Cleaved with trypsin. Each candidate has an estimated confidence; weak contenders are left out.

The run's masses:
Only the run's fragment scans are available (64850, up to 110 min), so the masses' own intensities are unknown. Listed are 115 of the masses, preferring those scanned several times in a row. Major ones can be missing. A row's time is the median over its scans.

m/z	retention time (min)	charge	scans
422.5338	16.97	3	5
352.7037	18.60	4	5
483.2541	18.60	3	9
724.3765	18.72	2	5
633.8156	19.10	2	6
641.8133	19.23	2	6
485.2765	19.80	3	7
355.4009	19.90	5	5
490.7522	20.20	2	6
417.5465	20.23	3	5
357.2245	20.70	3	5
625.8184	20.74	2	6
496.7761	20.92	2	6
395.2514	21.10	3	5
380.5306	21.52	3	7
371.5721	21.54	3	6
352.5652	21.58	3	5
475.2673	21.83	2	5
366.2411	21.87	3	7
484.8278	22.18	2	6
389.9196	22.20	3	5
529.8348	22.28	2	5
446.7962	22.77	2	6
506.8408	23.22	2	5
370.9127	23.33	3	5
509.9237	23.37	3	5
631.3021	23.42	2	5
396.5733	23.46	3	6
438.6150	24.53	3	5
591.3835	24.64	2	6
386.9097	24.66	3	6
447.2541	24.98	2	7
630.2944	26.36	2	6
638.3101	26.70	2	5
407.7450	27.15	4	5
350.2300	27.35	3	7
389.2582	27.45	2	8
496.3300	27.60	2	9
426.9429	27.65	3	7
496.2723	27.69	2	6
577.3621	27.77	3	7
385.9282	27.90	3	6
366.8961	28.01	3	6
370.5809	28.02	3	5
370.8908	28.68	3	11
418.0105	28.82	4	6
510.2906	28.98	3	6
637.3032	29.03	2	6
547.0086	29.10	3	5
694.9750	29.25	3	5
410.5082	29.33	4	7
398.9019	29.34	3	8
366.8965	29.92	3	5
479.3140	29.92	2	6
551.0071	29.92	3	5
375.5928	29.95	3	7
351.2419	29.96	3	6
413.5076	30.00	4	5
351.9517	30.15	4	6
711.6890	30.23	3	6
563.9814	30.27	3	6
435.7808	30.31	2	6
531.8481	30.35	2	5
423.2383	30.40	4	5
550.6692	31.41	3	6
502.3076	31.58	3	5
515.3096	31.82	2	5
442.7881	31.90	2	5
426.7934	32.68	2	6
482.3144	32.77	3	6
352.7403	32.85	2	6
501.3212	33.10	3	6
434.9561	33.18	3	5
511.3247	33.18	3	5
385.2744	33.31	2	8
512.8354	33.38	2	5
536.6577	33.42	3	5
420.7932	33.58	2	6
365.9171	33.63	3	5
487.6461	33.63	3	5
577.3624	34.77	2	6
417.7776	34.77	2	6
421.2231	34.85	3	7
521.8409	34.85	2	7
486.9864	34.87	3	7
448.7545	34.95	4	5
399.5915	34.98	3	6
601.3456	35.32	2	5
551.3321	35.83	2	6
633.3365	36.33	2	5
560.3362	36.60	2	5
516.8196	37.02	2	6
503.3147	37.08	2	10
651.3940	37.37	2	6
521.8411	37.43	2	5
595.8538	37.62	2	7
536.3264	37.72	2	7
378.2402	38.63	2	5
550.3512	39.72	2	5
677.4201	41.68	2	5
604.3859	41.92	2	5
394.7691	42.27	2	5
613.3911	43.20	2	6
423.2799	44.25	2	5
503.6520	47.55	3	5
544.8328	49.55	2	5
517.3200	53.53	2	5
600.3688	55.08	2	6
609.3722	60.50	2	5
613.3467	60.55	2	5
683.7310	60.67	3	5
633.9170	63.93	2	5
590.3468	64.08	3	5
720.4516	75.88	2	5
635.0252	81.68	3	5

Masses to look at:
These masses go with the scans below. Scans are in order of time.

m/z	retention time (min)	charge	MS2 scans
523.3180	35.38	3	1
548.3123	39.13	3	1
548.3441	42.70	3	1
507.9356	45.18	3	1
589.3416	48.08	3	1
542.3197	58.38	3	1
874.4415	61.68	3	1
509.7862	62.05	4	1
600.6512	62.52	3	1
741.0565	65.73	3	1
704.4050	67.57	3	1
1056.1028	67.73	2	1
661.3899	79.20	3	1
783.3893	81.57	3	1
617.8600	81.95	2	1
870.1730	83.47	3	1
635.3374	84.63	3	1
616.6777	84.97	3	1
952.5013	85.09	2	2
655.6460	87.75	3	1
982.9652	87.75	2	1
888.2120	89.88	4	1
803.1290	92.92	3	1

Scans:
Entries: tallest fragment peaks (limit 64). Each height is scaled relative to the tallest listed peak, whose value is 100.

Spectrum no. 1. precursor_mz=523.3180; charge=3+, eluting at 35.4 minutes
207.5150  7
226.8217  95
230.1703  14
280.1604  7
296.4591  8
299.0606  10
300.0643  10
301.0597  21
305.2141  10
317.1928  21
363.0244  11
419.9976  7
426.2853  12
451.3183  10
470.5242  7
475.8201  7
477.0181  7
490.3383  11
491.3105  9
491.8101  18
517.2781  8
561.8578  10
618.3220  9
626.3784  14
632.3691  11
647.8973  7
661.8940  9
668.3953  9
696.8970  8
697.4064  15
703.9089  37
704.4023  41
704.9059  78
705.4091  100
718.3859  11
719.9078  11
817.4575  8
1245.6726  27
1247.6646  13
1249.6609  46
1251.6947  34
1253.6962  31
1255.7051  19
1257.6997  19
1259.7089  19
Explained peaks:
ion	m/z
cleaved tag	305.2141
y(3)	317.1928
b(2)(2+)	426.2853
b(3)(2+)	475.8201
y(5)	517.2781
b(5)(2+)	561.8578
y(6)	618.3220
b(6)(2+)	626.3784
b(7)(2+)	661.8940
b(8)(2+)	697.4064
Call: [TMTpro]-NK[TMTpro]VTAEAAR (strong)

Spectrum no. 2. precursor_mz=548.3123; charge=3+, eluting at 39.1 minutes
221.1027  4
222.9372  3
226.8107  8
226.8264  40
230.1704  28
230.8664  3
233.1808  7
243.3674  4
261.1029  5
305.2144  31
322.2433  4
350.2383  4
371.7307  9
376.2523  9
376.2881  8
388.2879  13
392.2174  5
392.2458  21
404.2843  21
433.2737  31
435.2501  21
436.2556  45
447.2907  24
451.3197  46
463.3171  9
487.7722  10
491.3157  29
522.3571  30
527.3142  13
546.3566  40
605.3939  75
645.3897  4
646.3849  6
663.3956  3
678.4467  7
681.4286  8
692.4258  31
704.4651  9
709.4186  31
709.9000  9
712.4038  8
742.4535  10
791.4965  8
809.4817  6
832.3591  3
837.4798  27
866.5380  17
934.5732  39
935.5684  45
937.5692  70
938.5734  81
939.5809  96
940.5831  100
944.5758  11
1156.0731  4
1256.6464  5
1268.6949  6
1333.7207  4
Explained peaks:
ion	m/z
cleaved tag	305.2144
b(1)	433.2737
y(1)	451.3197
b(5)(2+)	487.7722
y(2)	522.3571
b(2)	546.3566
y(3)-64	605.3939
a(3)	681.4286
b(3)	709.4186
y(4)-64	742.4535
a(4)	809.4817
b(4)	837.4798
Call: [TMTpro]-QLYQHM[Oxidation]AK[TMTpro] (very strong)

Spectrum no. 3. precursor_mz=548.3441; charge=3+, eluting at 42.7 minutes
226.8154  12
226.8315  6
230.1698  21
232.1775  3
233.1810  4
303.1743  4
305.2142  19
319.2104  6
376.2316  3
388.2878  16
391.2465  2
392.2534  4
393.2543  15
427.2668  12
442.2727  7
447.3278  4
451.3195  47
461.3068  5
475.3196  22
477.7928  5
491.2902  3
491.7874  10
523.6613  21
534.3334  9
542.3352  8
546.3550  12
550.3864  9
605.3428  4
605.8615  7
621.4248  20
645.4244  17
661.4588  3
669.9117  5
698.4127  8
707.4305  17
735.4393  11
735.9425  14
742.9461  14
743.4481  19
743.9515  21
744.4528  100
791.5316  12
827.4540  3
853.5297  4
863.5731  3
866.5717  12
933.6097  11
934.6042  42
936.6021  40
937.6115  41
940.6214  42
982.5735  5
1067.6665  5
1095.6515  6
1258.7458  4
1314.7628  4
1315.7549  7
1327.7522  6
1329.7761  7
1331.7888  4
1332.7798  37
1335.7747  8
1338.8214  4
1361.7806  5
Explained peaks: -
Call: not identified

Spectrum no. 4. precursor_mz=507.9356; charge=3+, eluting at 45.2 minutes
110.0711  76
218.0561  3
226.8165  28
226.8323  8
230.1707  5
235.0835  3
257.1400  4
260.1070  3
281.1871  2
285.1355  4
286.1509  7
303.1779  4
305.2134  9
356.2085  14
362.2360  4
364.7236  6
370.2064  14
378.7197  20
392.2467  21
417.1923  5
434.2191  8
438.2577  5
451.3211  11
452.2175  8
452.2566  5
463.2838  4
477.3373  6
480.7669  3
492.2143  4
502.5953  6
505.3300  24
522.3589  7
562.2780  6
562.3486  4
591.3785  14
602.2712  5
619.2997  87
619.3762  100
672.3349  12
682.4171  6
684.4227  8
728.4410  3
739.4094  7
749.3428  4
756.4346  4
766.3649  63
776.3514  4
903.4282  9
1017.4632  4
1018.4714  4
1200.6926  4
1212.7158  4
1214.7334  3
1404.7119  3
Explained peaks:
ion	m/z
imm. H	110.0711
internal-HF-28	257.1400
internal-QM	260.1070
internal-HF	285.1355
y(2)-17	286.1509
y(2)	303.1779
cleaved tag	305.2134
b(4)-17(2+)	370.2064
b(4)(2+)	378.7197
b(1)	392.2467
y(3)-17	417.1923
y(3)	434.2191
y(7)(2+)	452.2175
b(5)(2+)	452.2566
a(2)	477.3373
b(6)(2+)	480.7669
b(2)	505.3300
y(4)	562.2780
a(3)	591.3785
y(5)-17	602.2712
y(5)	619.2997
b(3)	619.3762
a(4)	728.4410
b(4)-17	739.4094
y(6)-17	749.3428
b(4)	756.4346
y(6)	766.3649
y(7)	903.4282
y(8)	1017.4632
y(8) M+1	1018.4714
Call: [TMTpro]-SLNHFGQMQR (very strong)

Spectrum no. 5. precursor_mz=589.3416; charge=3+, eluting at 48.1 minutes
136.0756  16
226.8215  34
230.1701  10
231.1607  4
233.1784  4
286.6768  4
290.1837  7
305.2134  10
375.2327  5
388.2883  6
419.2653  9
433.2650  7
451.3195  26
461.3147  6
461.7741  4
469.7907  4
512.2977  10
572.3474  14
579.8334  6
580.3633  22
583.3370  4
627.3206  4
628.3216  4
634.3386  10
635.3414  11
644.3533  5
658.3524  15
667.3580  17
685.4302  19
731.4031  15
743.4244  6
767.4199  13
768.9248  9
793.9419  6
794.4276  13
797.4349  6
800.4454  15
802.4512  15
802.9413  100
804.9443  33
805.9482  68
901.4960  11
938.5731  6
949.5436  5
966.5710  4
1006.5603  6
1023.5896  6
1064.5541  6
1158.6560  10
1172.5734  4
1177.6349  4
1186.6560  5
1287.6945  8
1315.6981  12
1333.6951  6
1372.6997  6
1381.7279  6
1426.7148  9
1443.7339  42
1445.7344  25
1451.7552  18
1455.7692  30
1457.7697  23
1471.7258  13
Explained peaks:
ion	m/z
imm. Y	136.0756
b(1)(2+)	231.1607
b(2)-17(2+)	286.6768
cleaved tag	305.2134
b(4)(2+)	433.2650
y(1)	451.3195
b(1)	461.3147
b(6)(2+)	512.2977
b(2)-17	572.3474
y(2)	580.3633
precursor-18(3+)	583.3370
y(8)-18(2+)	644.3533
b(8)(2+)	658.3524
b(3)-17	685.4302
y(3)	743.4244
y(4)	800.4454
y(5)	901.4960
a(5)	938.5731
b(5)-17	949.5436
b(5)	966.5710
b(6)-17	1006.5603
b(6)	1023.5896
y(6)	1064.5541
a(7)	1158.6560
y(7)	1177.6349
b(7)	1186.6560
y(8)-18	1287.6945
b(8)	1315.6981
Call: [TMTpro]-RQLYTGYEK[TMTpro] (very strong)

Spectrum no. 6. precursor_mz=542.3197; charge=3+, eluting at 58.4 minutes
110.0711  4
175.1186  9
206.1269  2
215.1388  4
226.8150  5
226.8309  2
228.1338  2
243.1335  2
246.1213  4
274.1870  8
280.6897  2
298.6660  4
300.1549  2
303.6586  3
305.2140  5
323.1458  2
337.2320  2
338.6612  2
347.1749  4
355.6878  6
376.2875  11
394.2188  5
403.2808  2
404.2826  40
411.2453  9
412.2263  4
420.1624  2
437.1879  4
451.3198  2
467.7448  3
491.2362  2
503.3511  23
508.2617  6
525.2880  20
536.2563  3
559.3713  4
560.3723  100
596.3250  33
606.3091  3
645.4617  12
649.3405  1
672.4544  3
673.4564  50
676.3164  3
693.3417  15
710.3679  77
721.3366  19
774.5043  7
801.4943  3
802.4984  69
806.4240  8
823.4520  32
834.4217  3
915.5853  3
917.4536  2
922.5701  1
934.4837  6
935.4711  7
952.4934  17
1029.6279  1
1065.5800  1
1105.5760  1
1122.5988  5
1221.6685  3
Explained peaks:
ion	m/z
imm. H	110.0711
y(1)	175.1186
y(3)(2+)	206.1269
internal-LE-28	215.1388
internal-IN	228.1338
internal-LE	243.1335
y(2)	274.1870
y(5)(2+)	298.6660
internal-GLE	300.1549
cleaved tag	305.2140
internal-ANH	323.1458
y(6)-17(2+)	347.1749
y(6)(2+)	355.6878
a(1)	376.2875
y(3)-17	394.2188
b(1)	404.2826
y(3)	411.2453
y(7)(2+)	412.2263
internal-NANH	437.1879
y(8)-18(2+)	467.7448
b(2)	503.3511
y(4)-17	508.2617
y(4)	525.2880
b(3)	560.3723
y(5)	596.3250
a(4)	645.4617
b(4)	673.4564
y(6)-17	693.3417
y(6)	710.3679
a(5)	774.5043
b(5)	802.4984
y(7)-17	806.4240
y(7)	823.4520
b(6)	915.5853
y(8)-18	934.4837
y(8)-17	935.4711
y(8)	952.4934
b(7)	1029.6279
y(9)	1065.5800
y(10)-17	1105.5760
y(10)	1122.5988
y(11)	1221.6685
Call: [TMTpro]-VVGLEINANHVR (very strong)

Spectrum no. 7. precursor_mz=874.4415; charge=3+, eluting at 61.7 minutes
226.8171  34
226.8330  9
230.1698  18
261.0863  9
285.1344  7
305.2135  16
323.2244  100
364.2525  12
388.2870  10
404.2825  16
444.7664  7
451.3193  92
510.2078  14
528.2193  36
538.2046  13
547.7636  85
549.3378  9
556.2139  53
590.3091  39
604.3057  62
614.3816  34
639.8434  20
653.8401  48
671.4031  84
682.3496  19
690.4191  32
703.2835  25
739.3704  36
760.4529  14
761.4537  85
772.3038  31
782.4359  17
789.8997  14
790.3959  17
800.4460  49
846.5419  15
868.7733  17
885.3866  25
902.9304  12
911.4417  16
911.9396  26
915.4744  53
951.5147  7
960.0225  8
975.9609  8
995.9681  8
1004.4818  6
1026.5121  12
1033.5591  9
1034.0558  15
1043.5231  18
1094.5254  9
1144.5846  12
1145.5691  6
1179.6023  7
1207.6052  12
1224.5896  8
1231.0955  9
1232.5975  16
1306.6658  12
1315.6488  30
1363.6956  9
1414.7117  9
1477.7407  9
Explained peaks:
ion	m/z
internal-HF	285.1344
cleaved tag	305.2135
y(1)	451.3193
b(7)(2+)	547.7636
b(8)(2+)	604.3057
y(2)	614.3816
b(9)(2+)	653.8401
y(3)	671.4031
b(10)(2+)	682.3496
b(11)(2+)	739.3704
y(4)-18	782.4359
b(12)(2+)	789.8997
b(12)(2+) M+1	790.3959
y(4)	800.4460
precursor-17(3+)	868.7733
b(14)-17(2+)	902.9304
b(14)(2+)	911.4417
b(14)(2+) M+1	911.9396
y(5)	915.4744
b(15)(2+)	975.9609
b(16)-17(2+)	995.9681
y(6)-17	1026.5121
y(6)	1043.5231
b(7)	1094.5254
y(7)	1144.5846
a(8)	1179.6023
b(8)	1207.6052
b(9)	1306.6658
y(9)	1315.6488
b(10)	1363.6956
y(10)	1414.7117
b(11)	1477.7407
Call: [TMTpro]-YN[Ammonia-loss]GTHFSIVGNTQDEGYK[TMTpro] (moderate)

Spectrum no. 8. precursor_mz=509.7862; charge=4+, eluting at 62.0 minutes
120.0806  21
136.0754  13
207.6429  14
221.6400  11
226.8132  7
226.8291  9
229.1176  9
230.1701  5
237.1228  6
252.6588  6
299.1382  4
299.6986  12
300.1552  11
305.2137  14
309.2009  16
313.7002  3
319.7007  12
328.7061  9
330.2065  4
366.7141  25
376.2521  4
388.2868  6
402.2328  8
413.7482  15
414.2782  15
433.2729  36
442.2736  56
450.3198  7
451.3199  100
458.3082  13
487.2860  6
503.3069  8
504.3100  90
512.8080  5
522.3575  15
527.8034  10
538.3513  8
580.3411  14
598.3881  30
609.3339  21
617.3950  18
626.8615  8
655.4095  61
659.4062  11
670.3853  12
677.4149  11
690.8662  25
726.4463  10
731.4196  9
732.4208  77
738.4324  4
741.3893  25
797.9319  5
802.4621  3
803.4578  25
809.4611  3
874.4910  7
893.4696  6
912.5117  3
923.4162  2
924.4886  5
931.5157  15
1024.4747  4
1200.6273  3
Explained peaks:
ion	m/z
imm. Y	136.0754
b(1)(2+)	221.6400
cleaved tag	305.2137
b(3)-18(2+)	319.7007
b(3)(2+)	328.7061
y(7)(2+)	413.7482
a(1)	414.2782
b(1)	442.2736
y(4)	458.3082
y(9)(2+)	527.8034
y(10)(2+)	609.3339
y(6)	670.3853
y(11)(2+)	690.8662
y(12)(2+)	741.3893
y(13)(2+)	797.9319
y(7)-17	809.4611
y(8)-17	924.4886
b(13)(2+)	931.5157
y(10)-17	1200.6273
Call: [TMTpro]-HITYYLDRPDVLAR (very strong)

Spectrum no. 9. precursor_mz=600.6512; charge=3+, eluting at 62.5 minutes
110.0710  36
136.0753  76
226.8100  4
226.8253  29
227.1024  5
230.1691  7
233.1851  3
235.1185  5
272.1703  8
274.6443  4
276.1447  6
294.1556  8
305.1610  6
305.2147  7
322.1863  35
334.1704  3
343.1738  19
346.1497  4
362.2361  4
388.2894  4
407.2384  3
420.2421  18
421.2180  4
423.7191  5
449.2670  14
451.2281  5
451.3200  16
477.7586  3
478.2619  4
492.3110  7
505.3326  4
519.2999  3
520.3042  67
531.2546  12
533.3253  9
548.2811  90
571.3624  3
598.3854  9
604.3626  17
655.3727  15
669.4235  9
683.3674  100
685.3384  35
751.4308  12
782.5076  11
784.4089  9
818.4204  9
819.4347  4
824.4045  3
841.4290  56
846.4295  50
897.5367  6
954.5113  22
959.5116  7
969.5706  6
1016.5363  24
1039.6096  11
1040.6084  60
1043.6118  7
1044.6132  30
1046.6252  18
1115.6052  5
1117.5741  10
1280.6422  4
Explained peaks:
ion	m/z
imm. H	110.0710
imm. Y	136.0753
internal-PE	227.1024
internal-HP	235.1185
y(4)(2+)	274.6443
internal-GVH	294.1556
y(2)-17	305.1610
cleaved tag	305.2147
y(2)	322.1863
y(5)-18(2+)	334.1704
y(5)(2+)	343.1738
b(1)	362.2361
internal-LGVH	407.2384
y(7)(2+)	421.2180
b(2)	449.2670
y(3)	451.2281
y(8)(2+)	477.7586
a(3)	492.3110
b(3)	520.3042
y(4)-17	531.2546
y(4)	548.2811
a(4)	655.3727
b(4)	683.3674
y(5)	685.3384
y(6)	784.4089
y(7)-17	824.4045
y(7)	841.4290
b(5)	846.4295
y(8)	954.5113
b(6)	959.5116
b(7)	1016.5363
b(8)	1115.6052
y(9)	1117.5741
y(10)	1280.6422
Call: [TMTpro]-GSAYYLGVHPEFR (very strong)

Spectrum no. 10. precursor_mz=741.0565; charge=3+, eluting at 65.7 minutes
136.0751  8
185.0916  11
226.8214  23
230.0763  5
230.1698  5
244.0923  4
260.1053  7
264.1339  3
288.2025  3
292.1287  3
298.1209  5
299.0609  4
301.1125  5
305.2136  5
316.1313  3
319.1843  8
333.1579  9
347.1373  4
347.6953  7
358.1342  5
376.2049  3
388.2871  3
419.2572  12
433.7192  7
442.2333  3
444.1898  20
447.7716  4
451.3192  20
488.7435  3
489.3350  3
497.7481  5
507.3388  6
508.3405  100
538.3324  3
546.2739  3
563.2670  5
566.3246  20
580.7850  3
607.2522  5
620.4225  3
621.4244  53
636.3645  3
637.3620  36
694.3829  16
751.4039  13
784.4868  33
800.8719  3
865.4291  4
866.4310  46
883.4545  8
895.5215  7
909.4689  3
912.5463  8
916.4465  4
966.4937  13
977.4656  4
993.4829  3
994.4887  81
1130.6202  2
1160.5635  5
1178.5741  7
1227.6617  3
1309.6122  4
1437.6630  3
Explained peaks:
ion	m/z
imm. Y	136.0751
internal-PS	185.0916
internal-GGD	230.0763
internal-DQ	244.0923
internal-MQ	260.1053
internal-QY-28	264.1339
internal-QY	292.1287
internal-PSM-18	298.1209
internal-GDQ	301.1125
cleaved tag	305.2136
internal-PSM	316.1313
internal-FAGG	333.1579
internal-SMQ	347.1373
internal-GGDQ	358.1342
b(1)	419.2572
internal-QPSM	444.1898
y(1)	451.3192
y(2)	508.3405
a(2)	538.3324
b(2)	566.3246
internal-PSMQY	607.2522
y(3)	621.4244
b(3)	637.3620
b(4)	694.3829
b(5)	751.4039
y(4)	784.4868
b(6)	866.4310
y(5)-17	895.5215
y(5)	912.5463
a(7)	966.4937
b(7)-17	977.4656
b(7)	994.4887
y(7)	1130.6202
b(9)-18	1160.5635
b(9)	1178.5741
y(8)	1227.6617
b(10)	1309.6122
b(11)	1437.6630
Call: [TMTpro]-NFAGGDQPSMQYIGK[TMTpro] (very strong)

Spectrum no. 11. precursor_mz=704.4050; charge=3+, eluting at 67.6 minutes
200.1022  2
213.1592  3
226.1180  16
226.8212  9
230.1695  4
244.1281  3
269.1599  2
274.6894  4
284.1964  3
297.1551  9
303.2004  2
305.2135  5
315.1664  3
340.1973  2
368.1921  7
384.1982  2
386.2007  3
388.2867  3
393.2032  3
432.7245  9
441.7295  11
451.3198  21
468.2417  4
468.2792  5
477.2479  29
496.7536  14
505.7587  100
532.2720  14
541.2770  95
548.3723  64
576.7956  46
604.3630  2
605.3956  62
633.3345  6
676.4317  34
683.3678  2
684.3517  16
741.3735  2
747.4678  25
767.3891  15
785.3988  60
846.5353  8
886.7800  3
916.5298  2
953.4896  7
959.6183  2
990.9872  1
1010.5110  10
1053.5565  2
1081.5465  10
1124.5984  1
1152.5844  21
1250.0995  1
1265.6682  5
Explained peaks:
ion	m/z
internal-AGA	200.1022
internal-LV	213.1592
internal-PAG	226.1180
y(2)(2+)	274.6894
internal-ALV	284.1964
internal-PAGA	297.1551
y(3)(2+)	303.2004
cleaved tag	305.2135
internal-PAGAA	368.1921
y(1)	451.3198
b(1)	468.2792
y(2)	548.3723
y(3)	605.3956
y(4)	676.4317
b(3)	684.3517
y(5)	747.4678
b(4)-18	767.3891
b(4)	785.3988
y(6)	846.5353
b(6)	953.4896
y(7)	959.6183
b(7)	1010.5110
a(8)	1053.5565
b(8)	1081.5465
b(9)	1152.5844
b(10)	1265.6682
Call: [TMTpro]-YTDTPAGAALVAAGPK[TMTpro] (very strong)

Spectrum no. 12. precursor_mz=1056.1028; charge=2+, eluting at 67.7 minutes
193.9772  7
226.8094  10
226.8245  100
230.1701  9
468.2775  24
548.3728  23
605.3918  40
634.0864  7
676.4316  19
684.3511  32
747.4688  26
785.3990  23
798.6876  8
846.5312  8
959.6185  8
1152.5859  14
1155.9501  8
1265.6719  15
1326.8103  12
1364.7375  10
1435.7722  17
The same neutral mass as scan 11, at another charge and at about the same time. The peaks in common include that scan's b(9), b(10), y(2), y(3), y(4), y(5), y(6) and y(7).
Explained peaks:
ion	m/z
b(1)	468.2775
y(2)	548.3728
y(3)	605.3918
y(4)	676.4316
b(3)	684.3511
y(5)	747.4688
b(4)	785.3990
y(6)	846.5312
y(7)	959.6185
b(9)	1152.5859
b(10)	1265.6719
y(12)	1326.8103
b(11)	1364.7375
b(12)	1435.7722
Call: [TMTpro]-YTDTPAGAALVAAGPK[TMTpro] (very strong)

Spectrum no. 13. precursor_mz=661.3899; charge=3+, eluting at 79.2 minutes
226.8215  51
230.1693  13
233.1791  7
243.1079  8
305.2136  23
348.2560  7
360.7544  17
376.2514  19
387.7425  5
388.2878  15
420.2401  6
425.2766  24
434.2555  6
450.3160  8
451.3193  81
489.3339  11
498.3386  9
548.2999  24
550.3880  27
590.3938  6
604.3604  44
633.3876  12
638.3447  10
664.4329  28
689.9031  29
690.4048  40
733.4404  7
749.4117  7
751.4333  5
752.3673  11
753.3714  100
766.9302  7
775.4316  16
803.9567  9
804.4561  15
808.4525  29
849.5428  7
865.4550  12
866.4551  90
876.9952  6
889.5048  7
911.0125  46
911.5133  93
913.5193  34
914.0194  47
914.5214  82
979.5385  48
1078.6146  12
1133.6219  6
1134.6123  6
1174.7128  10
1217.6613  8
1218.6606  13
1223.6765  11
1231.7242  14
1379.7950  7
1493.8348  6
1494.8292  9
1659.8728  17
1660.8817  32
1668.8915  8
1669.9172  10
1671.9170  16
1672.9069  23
Explained peaks:
ion	m/z
cleaved tag	305.2136
a(1)	348.2560
y(3)(2+)	360.7544
b(1)	376.2514
y(4)(2+)	425.2766
y(1)	451.3193
b(2)	489.3339
y(2)-17	590.3938
b(3)	604.3604
y(9)(2+)	689.9031
y(9)(2+) M+1	690.4048
b(4)	751.4333
y(11)(2+)	803.9567
y(11)(2+) M+1	804.4561
b(5)	808.4525
y(4)	849.5428
b(8)	1133.6219
y(7)	1174.7128
y(8)	1231.7242
y(10)	1493.8348
y(10) M+1	1494.8292
Call: [TMTpro]-ALDFGPIDELRK[TMTpro] (very strong)

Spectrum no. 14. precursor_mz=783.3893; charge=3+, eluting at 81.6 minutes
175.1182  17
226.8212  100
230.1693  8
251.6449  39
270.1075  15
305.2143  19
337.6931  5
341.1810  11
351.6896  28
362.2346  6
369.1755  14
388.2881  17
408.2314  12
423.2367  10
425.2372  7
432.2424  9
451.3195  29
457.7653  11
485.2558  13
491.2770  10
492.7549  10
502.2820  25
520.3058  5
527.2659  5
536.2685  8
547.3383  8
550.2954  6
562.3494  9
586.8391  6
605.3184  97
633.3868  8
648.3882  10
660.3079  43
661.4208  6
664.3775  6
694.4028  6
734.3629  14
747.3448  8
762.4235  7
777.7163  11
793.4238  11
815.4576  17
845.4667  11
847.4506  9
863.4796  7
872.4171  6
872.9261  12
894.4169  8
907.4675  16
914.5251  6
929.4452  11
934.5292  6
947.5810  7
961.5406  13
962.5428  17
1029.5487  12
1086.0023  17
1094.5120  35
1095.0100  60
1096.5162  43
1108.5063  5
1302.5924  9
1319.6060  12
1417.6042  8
Explained peaks:
ion	m/z
y(1)	175.1182
y(4)(2+)	251.6449
cleaved tag	305.2143
b(1)	362.2346
internal-PLVD	425.2372
y(4)-17	485.2558
b(2)	491.2770
y(4)	502.2820
b(3)	605.3184
y(11)(2+)	660.3079
y(6)-17	747.3448
precursor-17(3+)	777.7163
b(5)	815.4576
y(15)(2+)	872.4171
y(7)-17	894.4169
b(6)	914.5251
y(16)(2+)	929.4452
b(7)	1029.5487
y(11)-17	1302.5924
y(11)	1319.6060
y(12)-17	1417.6042
Call: [TMTpro]-GENPLVDSYSAFFDNGRR (strong)

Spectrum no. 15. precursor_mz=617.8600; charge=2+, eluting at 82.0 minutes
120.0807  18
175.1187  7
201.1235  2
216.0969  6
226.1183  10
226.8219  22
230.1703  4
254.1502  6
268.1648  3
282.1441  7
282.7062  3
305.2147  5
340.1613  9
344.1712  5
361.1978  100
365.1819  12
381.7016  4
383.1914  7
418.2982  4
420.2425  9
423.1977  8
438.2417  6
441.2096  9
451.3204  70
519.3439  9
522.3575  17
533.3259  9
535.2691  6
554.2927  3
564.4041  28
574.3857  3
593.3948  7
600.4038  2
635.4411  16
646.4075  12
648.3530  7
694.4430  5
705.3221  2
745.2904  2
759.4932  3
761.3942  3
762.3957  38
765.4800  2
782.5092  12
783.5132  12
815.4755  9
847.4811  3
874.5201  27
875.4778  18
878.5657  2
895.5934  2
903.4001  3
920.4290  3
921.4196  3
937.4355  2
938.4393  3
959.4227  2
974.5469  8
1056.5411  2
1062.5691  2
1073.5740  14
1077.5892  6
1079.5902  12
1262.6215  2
Explained peaks:
ion	m/z
y(1)	175.1187
cleaved tag	305.2147
y(2)-17	344.1712
y(2)	361.1978
b(1)	420.2425
b(2)	533.3259
b(3)	646.4075
b(4)	759.4932
y(6)	815.4755
b(5)	874.5201
Call: [TMTpro]-DLLIDWR (very strong)
Likely interfering peptide: [TMTpro]-DDLNLVLATAAK[TMTpro] (3+), giving y(1) 451.3204, y(2) 522.3575, b(2) 535.2691, y(3) 593.3948, b(3) 648.3530, y(4) 694.4430, b(4) 762.3957, y(5) 765.4800, b(5) 875.4778, y(6) 878.5657, b(6) 974.5469

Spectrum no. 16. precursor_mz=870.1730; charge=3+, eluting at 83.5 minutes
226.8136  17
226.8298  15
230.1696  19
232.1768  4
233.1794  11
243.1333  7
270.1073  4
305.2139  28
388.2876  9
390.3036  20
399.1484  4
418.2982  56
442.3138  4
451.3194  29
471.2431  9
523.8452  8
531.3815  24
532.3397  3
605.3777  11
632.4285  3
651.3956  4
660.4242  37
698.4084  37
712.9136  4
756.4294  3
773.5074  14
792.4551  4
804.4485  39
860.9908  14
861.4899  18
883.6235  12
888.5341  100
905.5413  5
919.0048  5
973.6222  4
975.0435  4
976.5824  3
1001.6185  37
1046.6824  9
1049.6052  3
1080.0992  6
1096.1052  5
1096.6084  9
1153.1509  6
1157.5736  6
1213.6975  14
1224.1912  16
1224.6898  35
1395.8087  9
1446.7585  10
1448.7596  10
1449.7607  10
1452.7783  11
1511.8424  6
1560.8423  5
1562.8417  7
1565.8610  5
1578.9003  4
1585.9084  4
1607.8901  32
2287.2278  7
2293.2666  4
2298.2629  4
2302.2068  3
Explained peaks:
ion	m/z
internal-LE	243.1333
internal-PDG	270.1073
cleaved tag	305.2139
a(1)	390.3036
internal-PDGE	399.1484
b(1)	418.2982
y(2)(2+)	442.3138
y(1)	451.3194
internal-LELD	471.2431
y(3)(2+)	523.8452
b(2)	531.3815
y(4)(2+)	605.3777
a(3)	632.4285
b(3)	660.4242
y(6)(2+)	698.4084
b(4)	773.5074
y(8)(2+)	804.4485
y(9)(2+)	860.9908
y(9)(2+) M+1	861.4899
y(2)	883.6235
b(5)	888.5341
a(6)	973.6222
y(11)(2+)	975.0435
b(6)	1001.6185
y(3)	1046.6824
y(13)(2+)	1096.1052
y(13)(2+) M+1	1096.6084
b(8)	1213.6975
y(6)	1395.8087
y(8)	1607.8901
Call: [TMTpro]-ILELDIPDGEYYK[TMTpro]K[TMTpro] (very strong)

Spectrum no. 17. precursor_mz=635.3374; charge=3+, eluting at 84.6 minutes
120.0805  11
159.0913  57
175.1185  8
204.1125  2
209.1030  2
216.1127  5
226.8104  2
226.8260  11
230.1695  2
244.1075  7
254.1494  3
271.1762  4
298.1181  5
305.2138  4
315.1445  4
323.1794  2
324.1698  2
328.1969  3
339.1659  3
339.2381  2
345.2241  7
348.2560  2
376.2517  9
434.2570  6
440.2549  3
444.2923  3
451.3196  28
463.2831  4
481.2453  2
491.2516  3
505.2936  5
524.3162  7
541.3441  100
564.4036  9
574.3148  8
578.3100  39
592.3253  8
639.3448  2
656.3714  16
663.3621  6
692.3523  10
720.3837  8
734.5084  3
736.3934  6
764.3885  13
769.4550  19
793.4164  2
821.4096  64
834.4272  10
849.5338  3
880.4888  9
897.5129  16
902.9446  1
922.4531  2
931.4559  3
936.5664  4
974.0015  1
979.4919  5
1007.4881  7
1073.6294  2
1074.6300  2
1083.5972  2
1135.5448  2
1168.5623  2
Explained peaks:
ion	m/z
imm. W	159.0913
y(1)	175.1185
internal-WG-28	216.1127
internal-WG	244.1075
internal-PVG	254.1494
y(5)(2+)	271.1762
cleaved tag	305.2138
internal-WQ	315.1445
y(3)-17	328.1969
y(3)	345.2241
a(1)	348.2560
b(1)	376.2517
y(8)-18(2+)	440.2549
y(4)	444.2923
b(2)	463.2831
y(12)(3+)	481.2453
y(5)-17	524.3162
y(5)	541.3441
b(3)	578.3100
y(6)-17	639.3448
y(6)	656.3714
a(4)	736.3934
b(4)	764.3885
y(7)	769.4550
a(5)	793.4164
b(5)	821.4096
y(8)-17	880.4888
y(8)	897.5129
a(6)	979.4919
b(6)	1007.4881
y(9)	1083.5972
b(7)	1135.5448
Call: [TMTpro]-ASDWGWQIDPVGLR (very strong)
Likely interfering peptide: [TMTpro]-EASAGNFADLLAHSDGLIK[TMTpro] (4+), giving y(1) 451.3196, b(2) 505.2936, y(2) 564.4036, b(3) 592.3253, b(4) 663.3621, b(5) 720.3837, y(4) 734.5084, b(6) 834.4272, y(5) 849.5338, y(6) 936.5664, y(7) 1073.6294

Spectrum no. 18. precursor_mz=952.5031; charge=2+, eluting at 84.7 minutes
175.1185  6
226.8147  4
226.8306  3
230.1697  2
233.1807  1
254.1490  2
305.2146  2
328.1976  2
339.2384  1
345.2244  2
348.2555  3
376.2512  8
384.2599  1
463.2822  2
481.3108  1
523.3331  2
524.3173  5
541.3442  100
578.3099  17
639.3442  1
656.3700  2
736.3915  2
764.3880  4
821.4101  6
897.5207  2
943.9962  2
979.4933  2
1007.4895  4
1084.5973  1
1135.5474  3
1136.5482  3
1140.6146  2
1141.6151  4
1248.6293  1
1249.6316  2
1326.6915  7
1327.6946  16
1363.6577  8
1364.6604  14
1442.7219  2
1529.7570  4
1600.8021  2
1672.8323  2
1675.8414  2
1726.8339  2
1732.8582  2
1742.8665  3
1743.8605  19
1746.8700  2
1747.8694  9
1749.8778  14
Same neutral mass as scan 17, in a different charge state and at about the same time. Shared peaks include scan 17's b(5), b(6), b(7), y(1), y(3), y(5), y(6) and y(8).
Explained peaks:
ion	m/z
y(1)	175.1185
internal-PVG	254.1490
cleaved tag	305.2146
y(3)-17	328.1976
y(3)	345.2244
a(1)	348.2555
b(1)	376.2512
b(2)	463.2822
y(5)-17	524.3173
y(5)	541.3442
b(3)	578.3099
y(6)-17	639.3442
y(6)	656.3700
a(4)	736.3915
b(4)	764.3880
b(5)	821.4101
y(8)	897.5207
precursor-17(2+)	943.9962
a(6)	979.4933
b(6)	1007.4895
b(7)	1135.5474
b(7) M+1	1136.5482
y(10)	1140.6146
b(8)	1248.6293
y(11)	1326.6915
b(9)	1363.6577
Call: [TMTpro]-ASDWGWQIDPVGLR (very strong)

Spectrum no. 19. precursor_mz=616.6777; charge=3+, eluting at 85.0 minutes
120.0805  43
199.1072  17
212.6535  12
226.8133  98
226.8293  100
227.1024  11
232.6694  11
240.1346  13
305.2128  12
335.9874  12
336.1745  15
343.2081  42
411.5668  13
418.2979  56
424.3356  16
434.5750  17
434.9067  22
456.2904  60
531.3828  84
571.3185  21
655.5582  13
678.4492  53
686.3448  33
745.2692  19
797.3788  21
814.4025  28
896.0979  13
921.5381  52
Explained peaks:
ion	m/z
imm. F	120.0805
cleaved tag	305.2128
y(3)	343.2081
b(1)	418.2979
y(4)	456.2904
b(2)	531.3828
y(5)	571.3185
b(3)	678.4492
y(6)	686.3448
y(7)-17	797.3788
y(7)	814.4025
b(6)	921.5381
Call: [TMTpro]-ILFAGDLQDDLPAR (very strong)

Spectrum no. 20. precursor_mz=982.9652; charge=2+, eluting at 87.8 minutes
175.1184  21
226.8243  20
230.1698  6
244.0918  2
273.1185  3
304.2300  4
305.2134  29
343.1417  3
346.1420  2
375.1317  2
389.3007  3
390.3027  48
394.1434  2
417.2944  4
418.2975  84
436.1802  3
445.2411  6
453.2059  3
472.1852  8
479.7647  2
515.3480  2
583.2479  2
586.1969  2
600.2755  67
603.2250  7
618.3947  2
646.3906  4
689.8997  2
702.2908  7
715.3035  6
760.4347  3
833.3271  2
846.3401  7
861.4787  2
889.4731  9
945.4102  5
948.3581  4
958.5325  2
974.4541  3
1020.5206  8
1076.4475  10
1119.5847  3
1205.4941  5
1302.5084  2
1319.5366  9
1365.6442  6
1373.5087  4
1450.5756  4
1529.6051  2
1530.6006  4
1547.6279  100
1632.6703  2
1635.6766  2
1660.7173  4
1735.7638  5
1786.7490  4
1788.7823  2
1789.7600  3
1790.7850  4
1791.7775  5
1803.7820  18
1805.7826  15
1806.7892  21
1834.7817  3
Explained peaks:
ion	m/z
y(1)	175.1184
internal-NE	244.0918
y(2)-17	273.1185
cleaved tag	305.2134
internal-PMN	343.1417
internal-VMD	346.1420
internal-MNE	375.1317
a(1)	390.3027
internal-MDF	394.1434
b(1)	418.2975
y(3)-17	436.1802
y(3)	453.2059
internal-PMNE	472.1852
b(2)	515.3480
y(4)-17	583.2479
y(4)	600.2755
internal-PMNEM	603.2250
a(3)	618.3947
b(3)	646.3906
internal-PMNEMV	702.2908
y(5)	715.3035
b(4)	760.4347
y(6)	846.3401
a(5)	861.4787
b(5)	889.4731
y(7)	945.4102
precursor-17(2+)	974.4541
b(6)	1020.5206
y(8)	1076.4475
b(7)	1119.5847
y(9)	1205.4941
y(10)-17	1302.5084
y(10)	1319.5366
b(9)	1365.6442
y(11)	1450.5756
y(12)-18	1529.6051
y(12)-17	1530.6006
y(12)	1547.6279
Call: [TMTpro]-LPMNEMVMDFYDR (very strong)

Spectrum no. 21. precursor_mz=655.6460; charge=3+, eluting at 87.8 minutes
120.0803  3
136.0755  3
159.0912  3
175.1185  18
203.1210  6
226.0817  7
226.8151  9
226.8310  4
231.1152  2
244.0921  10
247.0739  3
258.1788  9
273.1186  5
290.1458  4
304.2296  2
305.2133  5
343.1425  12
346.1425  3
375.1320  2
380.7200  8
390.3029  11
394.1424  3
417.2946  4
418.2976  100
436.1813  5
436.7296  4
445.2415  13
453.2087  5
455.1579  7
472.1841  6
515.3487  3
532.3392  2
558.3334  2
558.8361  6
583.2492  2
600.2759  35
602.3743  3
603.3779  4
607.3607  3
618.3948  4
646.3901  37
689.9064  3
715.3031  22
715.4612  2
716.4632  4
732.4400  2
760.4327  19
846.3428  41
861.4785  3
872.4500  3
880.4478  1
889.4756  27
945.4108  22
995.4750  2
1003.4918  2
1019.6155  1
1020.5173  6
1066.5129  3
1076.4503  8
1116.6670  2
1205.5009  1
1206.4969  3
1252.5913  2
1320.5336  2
The same neutral mass as scan 20, in a different charge state and at about the same time. Shared peaks include that scan's y(1), y(3), y(4), y(5), y(6), y(7), y(8) and y(9).
Explained peaks:
ion	m/z
imm. F	120.0803
imm. Y	136.0755
y(1)	175.1185
internal-MV-28	203.1210
internal-NE-18	226.0817
internal-MV	231.1152
internal-NE	244.0921
internal-MD	247.0739
y(2)-17	273.1186
y(2)	290.1458
cleaved tag	305.2133
internal-PMN	343.1425
internal-VMD	346.1425
internal-MNE	375.1320
a(1)	390.3029
internal-MDF	394.1424
b(1)	418.2976
y(3)-17	436.1813
y(3)	453.2087
internal-PMNE	472.1841
b(2)	515.3487
y(4)-17	583.2492
y(4)	600.2759
a(3)	618.3948
b(3)	646.3901
y(5)	715.3031
a(4)	732.4400
b(4)	760.4327
y(6)	846.3428
a(5)	861.4785
b(5)-17	872.4500
b(5)	889.4756
y(7)	945.4108
b(6)-17	1003.4918
b(6)	1020.5173
y(8)	1076.4503
y(9)	1205.5009
Call: [TMTpro]-LPMNEMVMDFYDR (very strong)

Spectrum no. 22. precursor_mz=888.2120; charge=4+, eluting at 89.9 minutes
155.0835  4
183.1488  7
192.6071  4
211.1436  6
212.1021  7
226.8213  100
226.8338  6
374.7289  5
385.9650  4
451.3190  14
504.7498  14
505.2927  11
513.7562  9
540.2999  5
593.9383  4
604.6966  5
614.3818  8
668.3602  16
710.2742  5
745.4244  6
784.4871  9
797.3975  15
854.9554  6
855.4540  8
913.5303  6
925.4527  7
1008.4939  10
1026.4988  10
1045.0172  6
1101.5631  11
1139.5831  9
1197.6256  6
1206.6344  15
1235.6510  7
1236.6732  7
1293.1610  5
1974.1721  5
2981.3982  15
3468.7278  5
Explained peaks:
ion	m/z
y(1)	451.3190
b(2)	505.2927
internal-PLLSE	540.2999
y(2)	614.3818
b(3)	668.3602
y(4)	784.4871
b(4)	797.3975
y(12)(2+)	854.9554
y(12)(2+) M+1	855.4540
y(5)	913.5303
b(5)	925.4527
b(6)-18	1008.4939
b(6)	1026.4988
b(7)	1139.5831
y(18)-17(2+)	1197.6256
y(8)	1235.6510
Call: [TMTpro]-EAYEQTLPLLSEYSTWVGQHEGLYK[TMTpro] (very strong)

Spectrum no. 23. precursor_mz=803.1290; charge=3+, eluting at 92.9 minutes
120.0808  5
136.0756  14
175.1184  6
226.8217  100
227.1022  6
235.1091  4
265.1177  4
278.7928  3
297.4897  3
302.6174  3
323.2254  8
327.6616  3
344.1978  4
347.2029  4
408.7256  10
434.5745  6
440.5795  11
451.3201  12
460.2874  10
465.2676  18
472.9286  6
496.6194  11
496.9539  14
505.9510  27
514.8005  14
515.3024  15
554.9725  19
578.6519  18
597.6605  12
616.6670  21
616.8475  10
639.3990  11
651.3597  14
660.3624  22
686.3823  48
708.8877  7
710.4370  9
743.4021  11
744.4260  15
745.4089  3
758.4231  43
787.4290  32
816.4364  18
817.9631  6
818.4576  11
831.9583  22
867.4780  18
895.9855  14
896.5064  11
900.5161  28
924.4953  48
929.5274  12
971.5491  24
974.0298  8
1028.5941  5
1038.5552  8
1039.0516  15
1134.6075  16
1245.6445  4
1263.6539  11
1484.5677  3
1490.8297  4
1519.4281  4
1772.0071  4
Explained peaks:
ion	m/z
y(1)	451.3201
y(3)	639.3990
y(4)	710.4370
b(5)	816.4364
y(5)	896.5064
b(6)	929.5274
b(7)	1028.5941
Call: [TMTpro]-VGPEEIVAGELLWATSK[TMTpro] (strong)

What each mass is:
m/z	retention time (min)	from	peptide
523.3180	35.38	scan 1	[TMTpro]-NK[TMTpro]VTAEAAR
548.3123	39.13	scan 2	[TMTpro]-QLYQHM[Oxidation]AK[TMTpro]
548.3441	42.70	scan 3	unlabelled
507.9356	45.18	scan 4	[TMTpro]-SLNHFGQMQR
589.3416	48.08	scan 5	[TMTpro]-RQLYTGYEK[TMTpro]
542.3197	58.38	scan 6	[TMTpro]-VVGLEINANHVR
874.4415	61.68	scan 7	[TMTpro]-YN[Ammonia-loss]GTHFSIVGNTQDEGYK[TMTpro] (uncertain)
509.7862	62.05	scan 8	[TMTpro]-HITYYLDRPDVLAR
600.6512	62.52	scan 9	[TMTpro]-GSAYYLGVHPEFR
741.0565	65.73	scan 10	[TMTpro]-NFAGGDQPSMQYIGK[TMTpro]
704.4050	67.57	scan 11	[TMTpro]-YTDTPAGAALVAAGPK[TMTpro]
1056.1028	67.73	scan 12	[TMTpro]-YTDTPAGAALVAAGPK[TMTpro]
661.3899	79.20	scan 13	[TMTpro]-ALDFGPIDELRK[TMTpro]
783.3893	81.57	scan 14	[TMTpro]-GENPLVDSYSAFFDNGRR
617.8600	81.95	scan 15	[TMTpro]-DLLIDWR
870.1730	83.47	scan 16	[TMTpro]-ILELDIPDGEYYK[TMTpro]K[TMTpro]
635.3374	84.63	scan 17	[TMTpro]-ASDWGWQIDPVGLR
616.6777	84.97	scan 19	[TMTpro]-ILFAGDLQDDLPAR
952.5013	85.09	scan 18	[TMTpro]-ASDWGWQIDPVGLR
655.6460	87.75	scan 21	[TMTpro]-LPMNEMVMDFYDR
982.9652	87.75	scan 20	[TMTpro]-LPMNEMVMDFYDR
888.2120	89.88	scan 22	[TMTpro]-EAYEQTLPLLSEYSTWVGQHEGLYK[TMTpro]
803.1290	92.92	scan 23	[TMTpro]-VGPEEIVAGELLWATSK[TMTpro]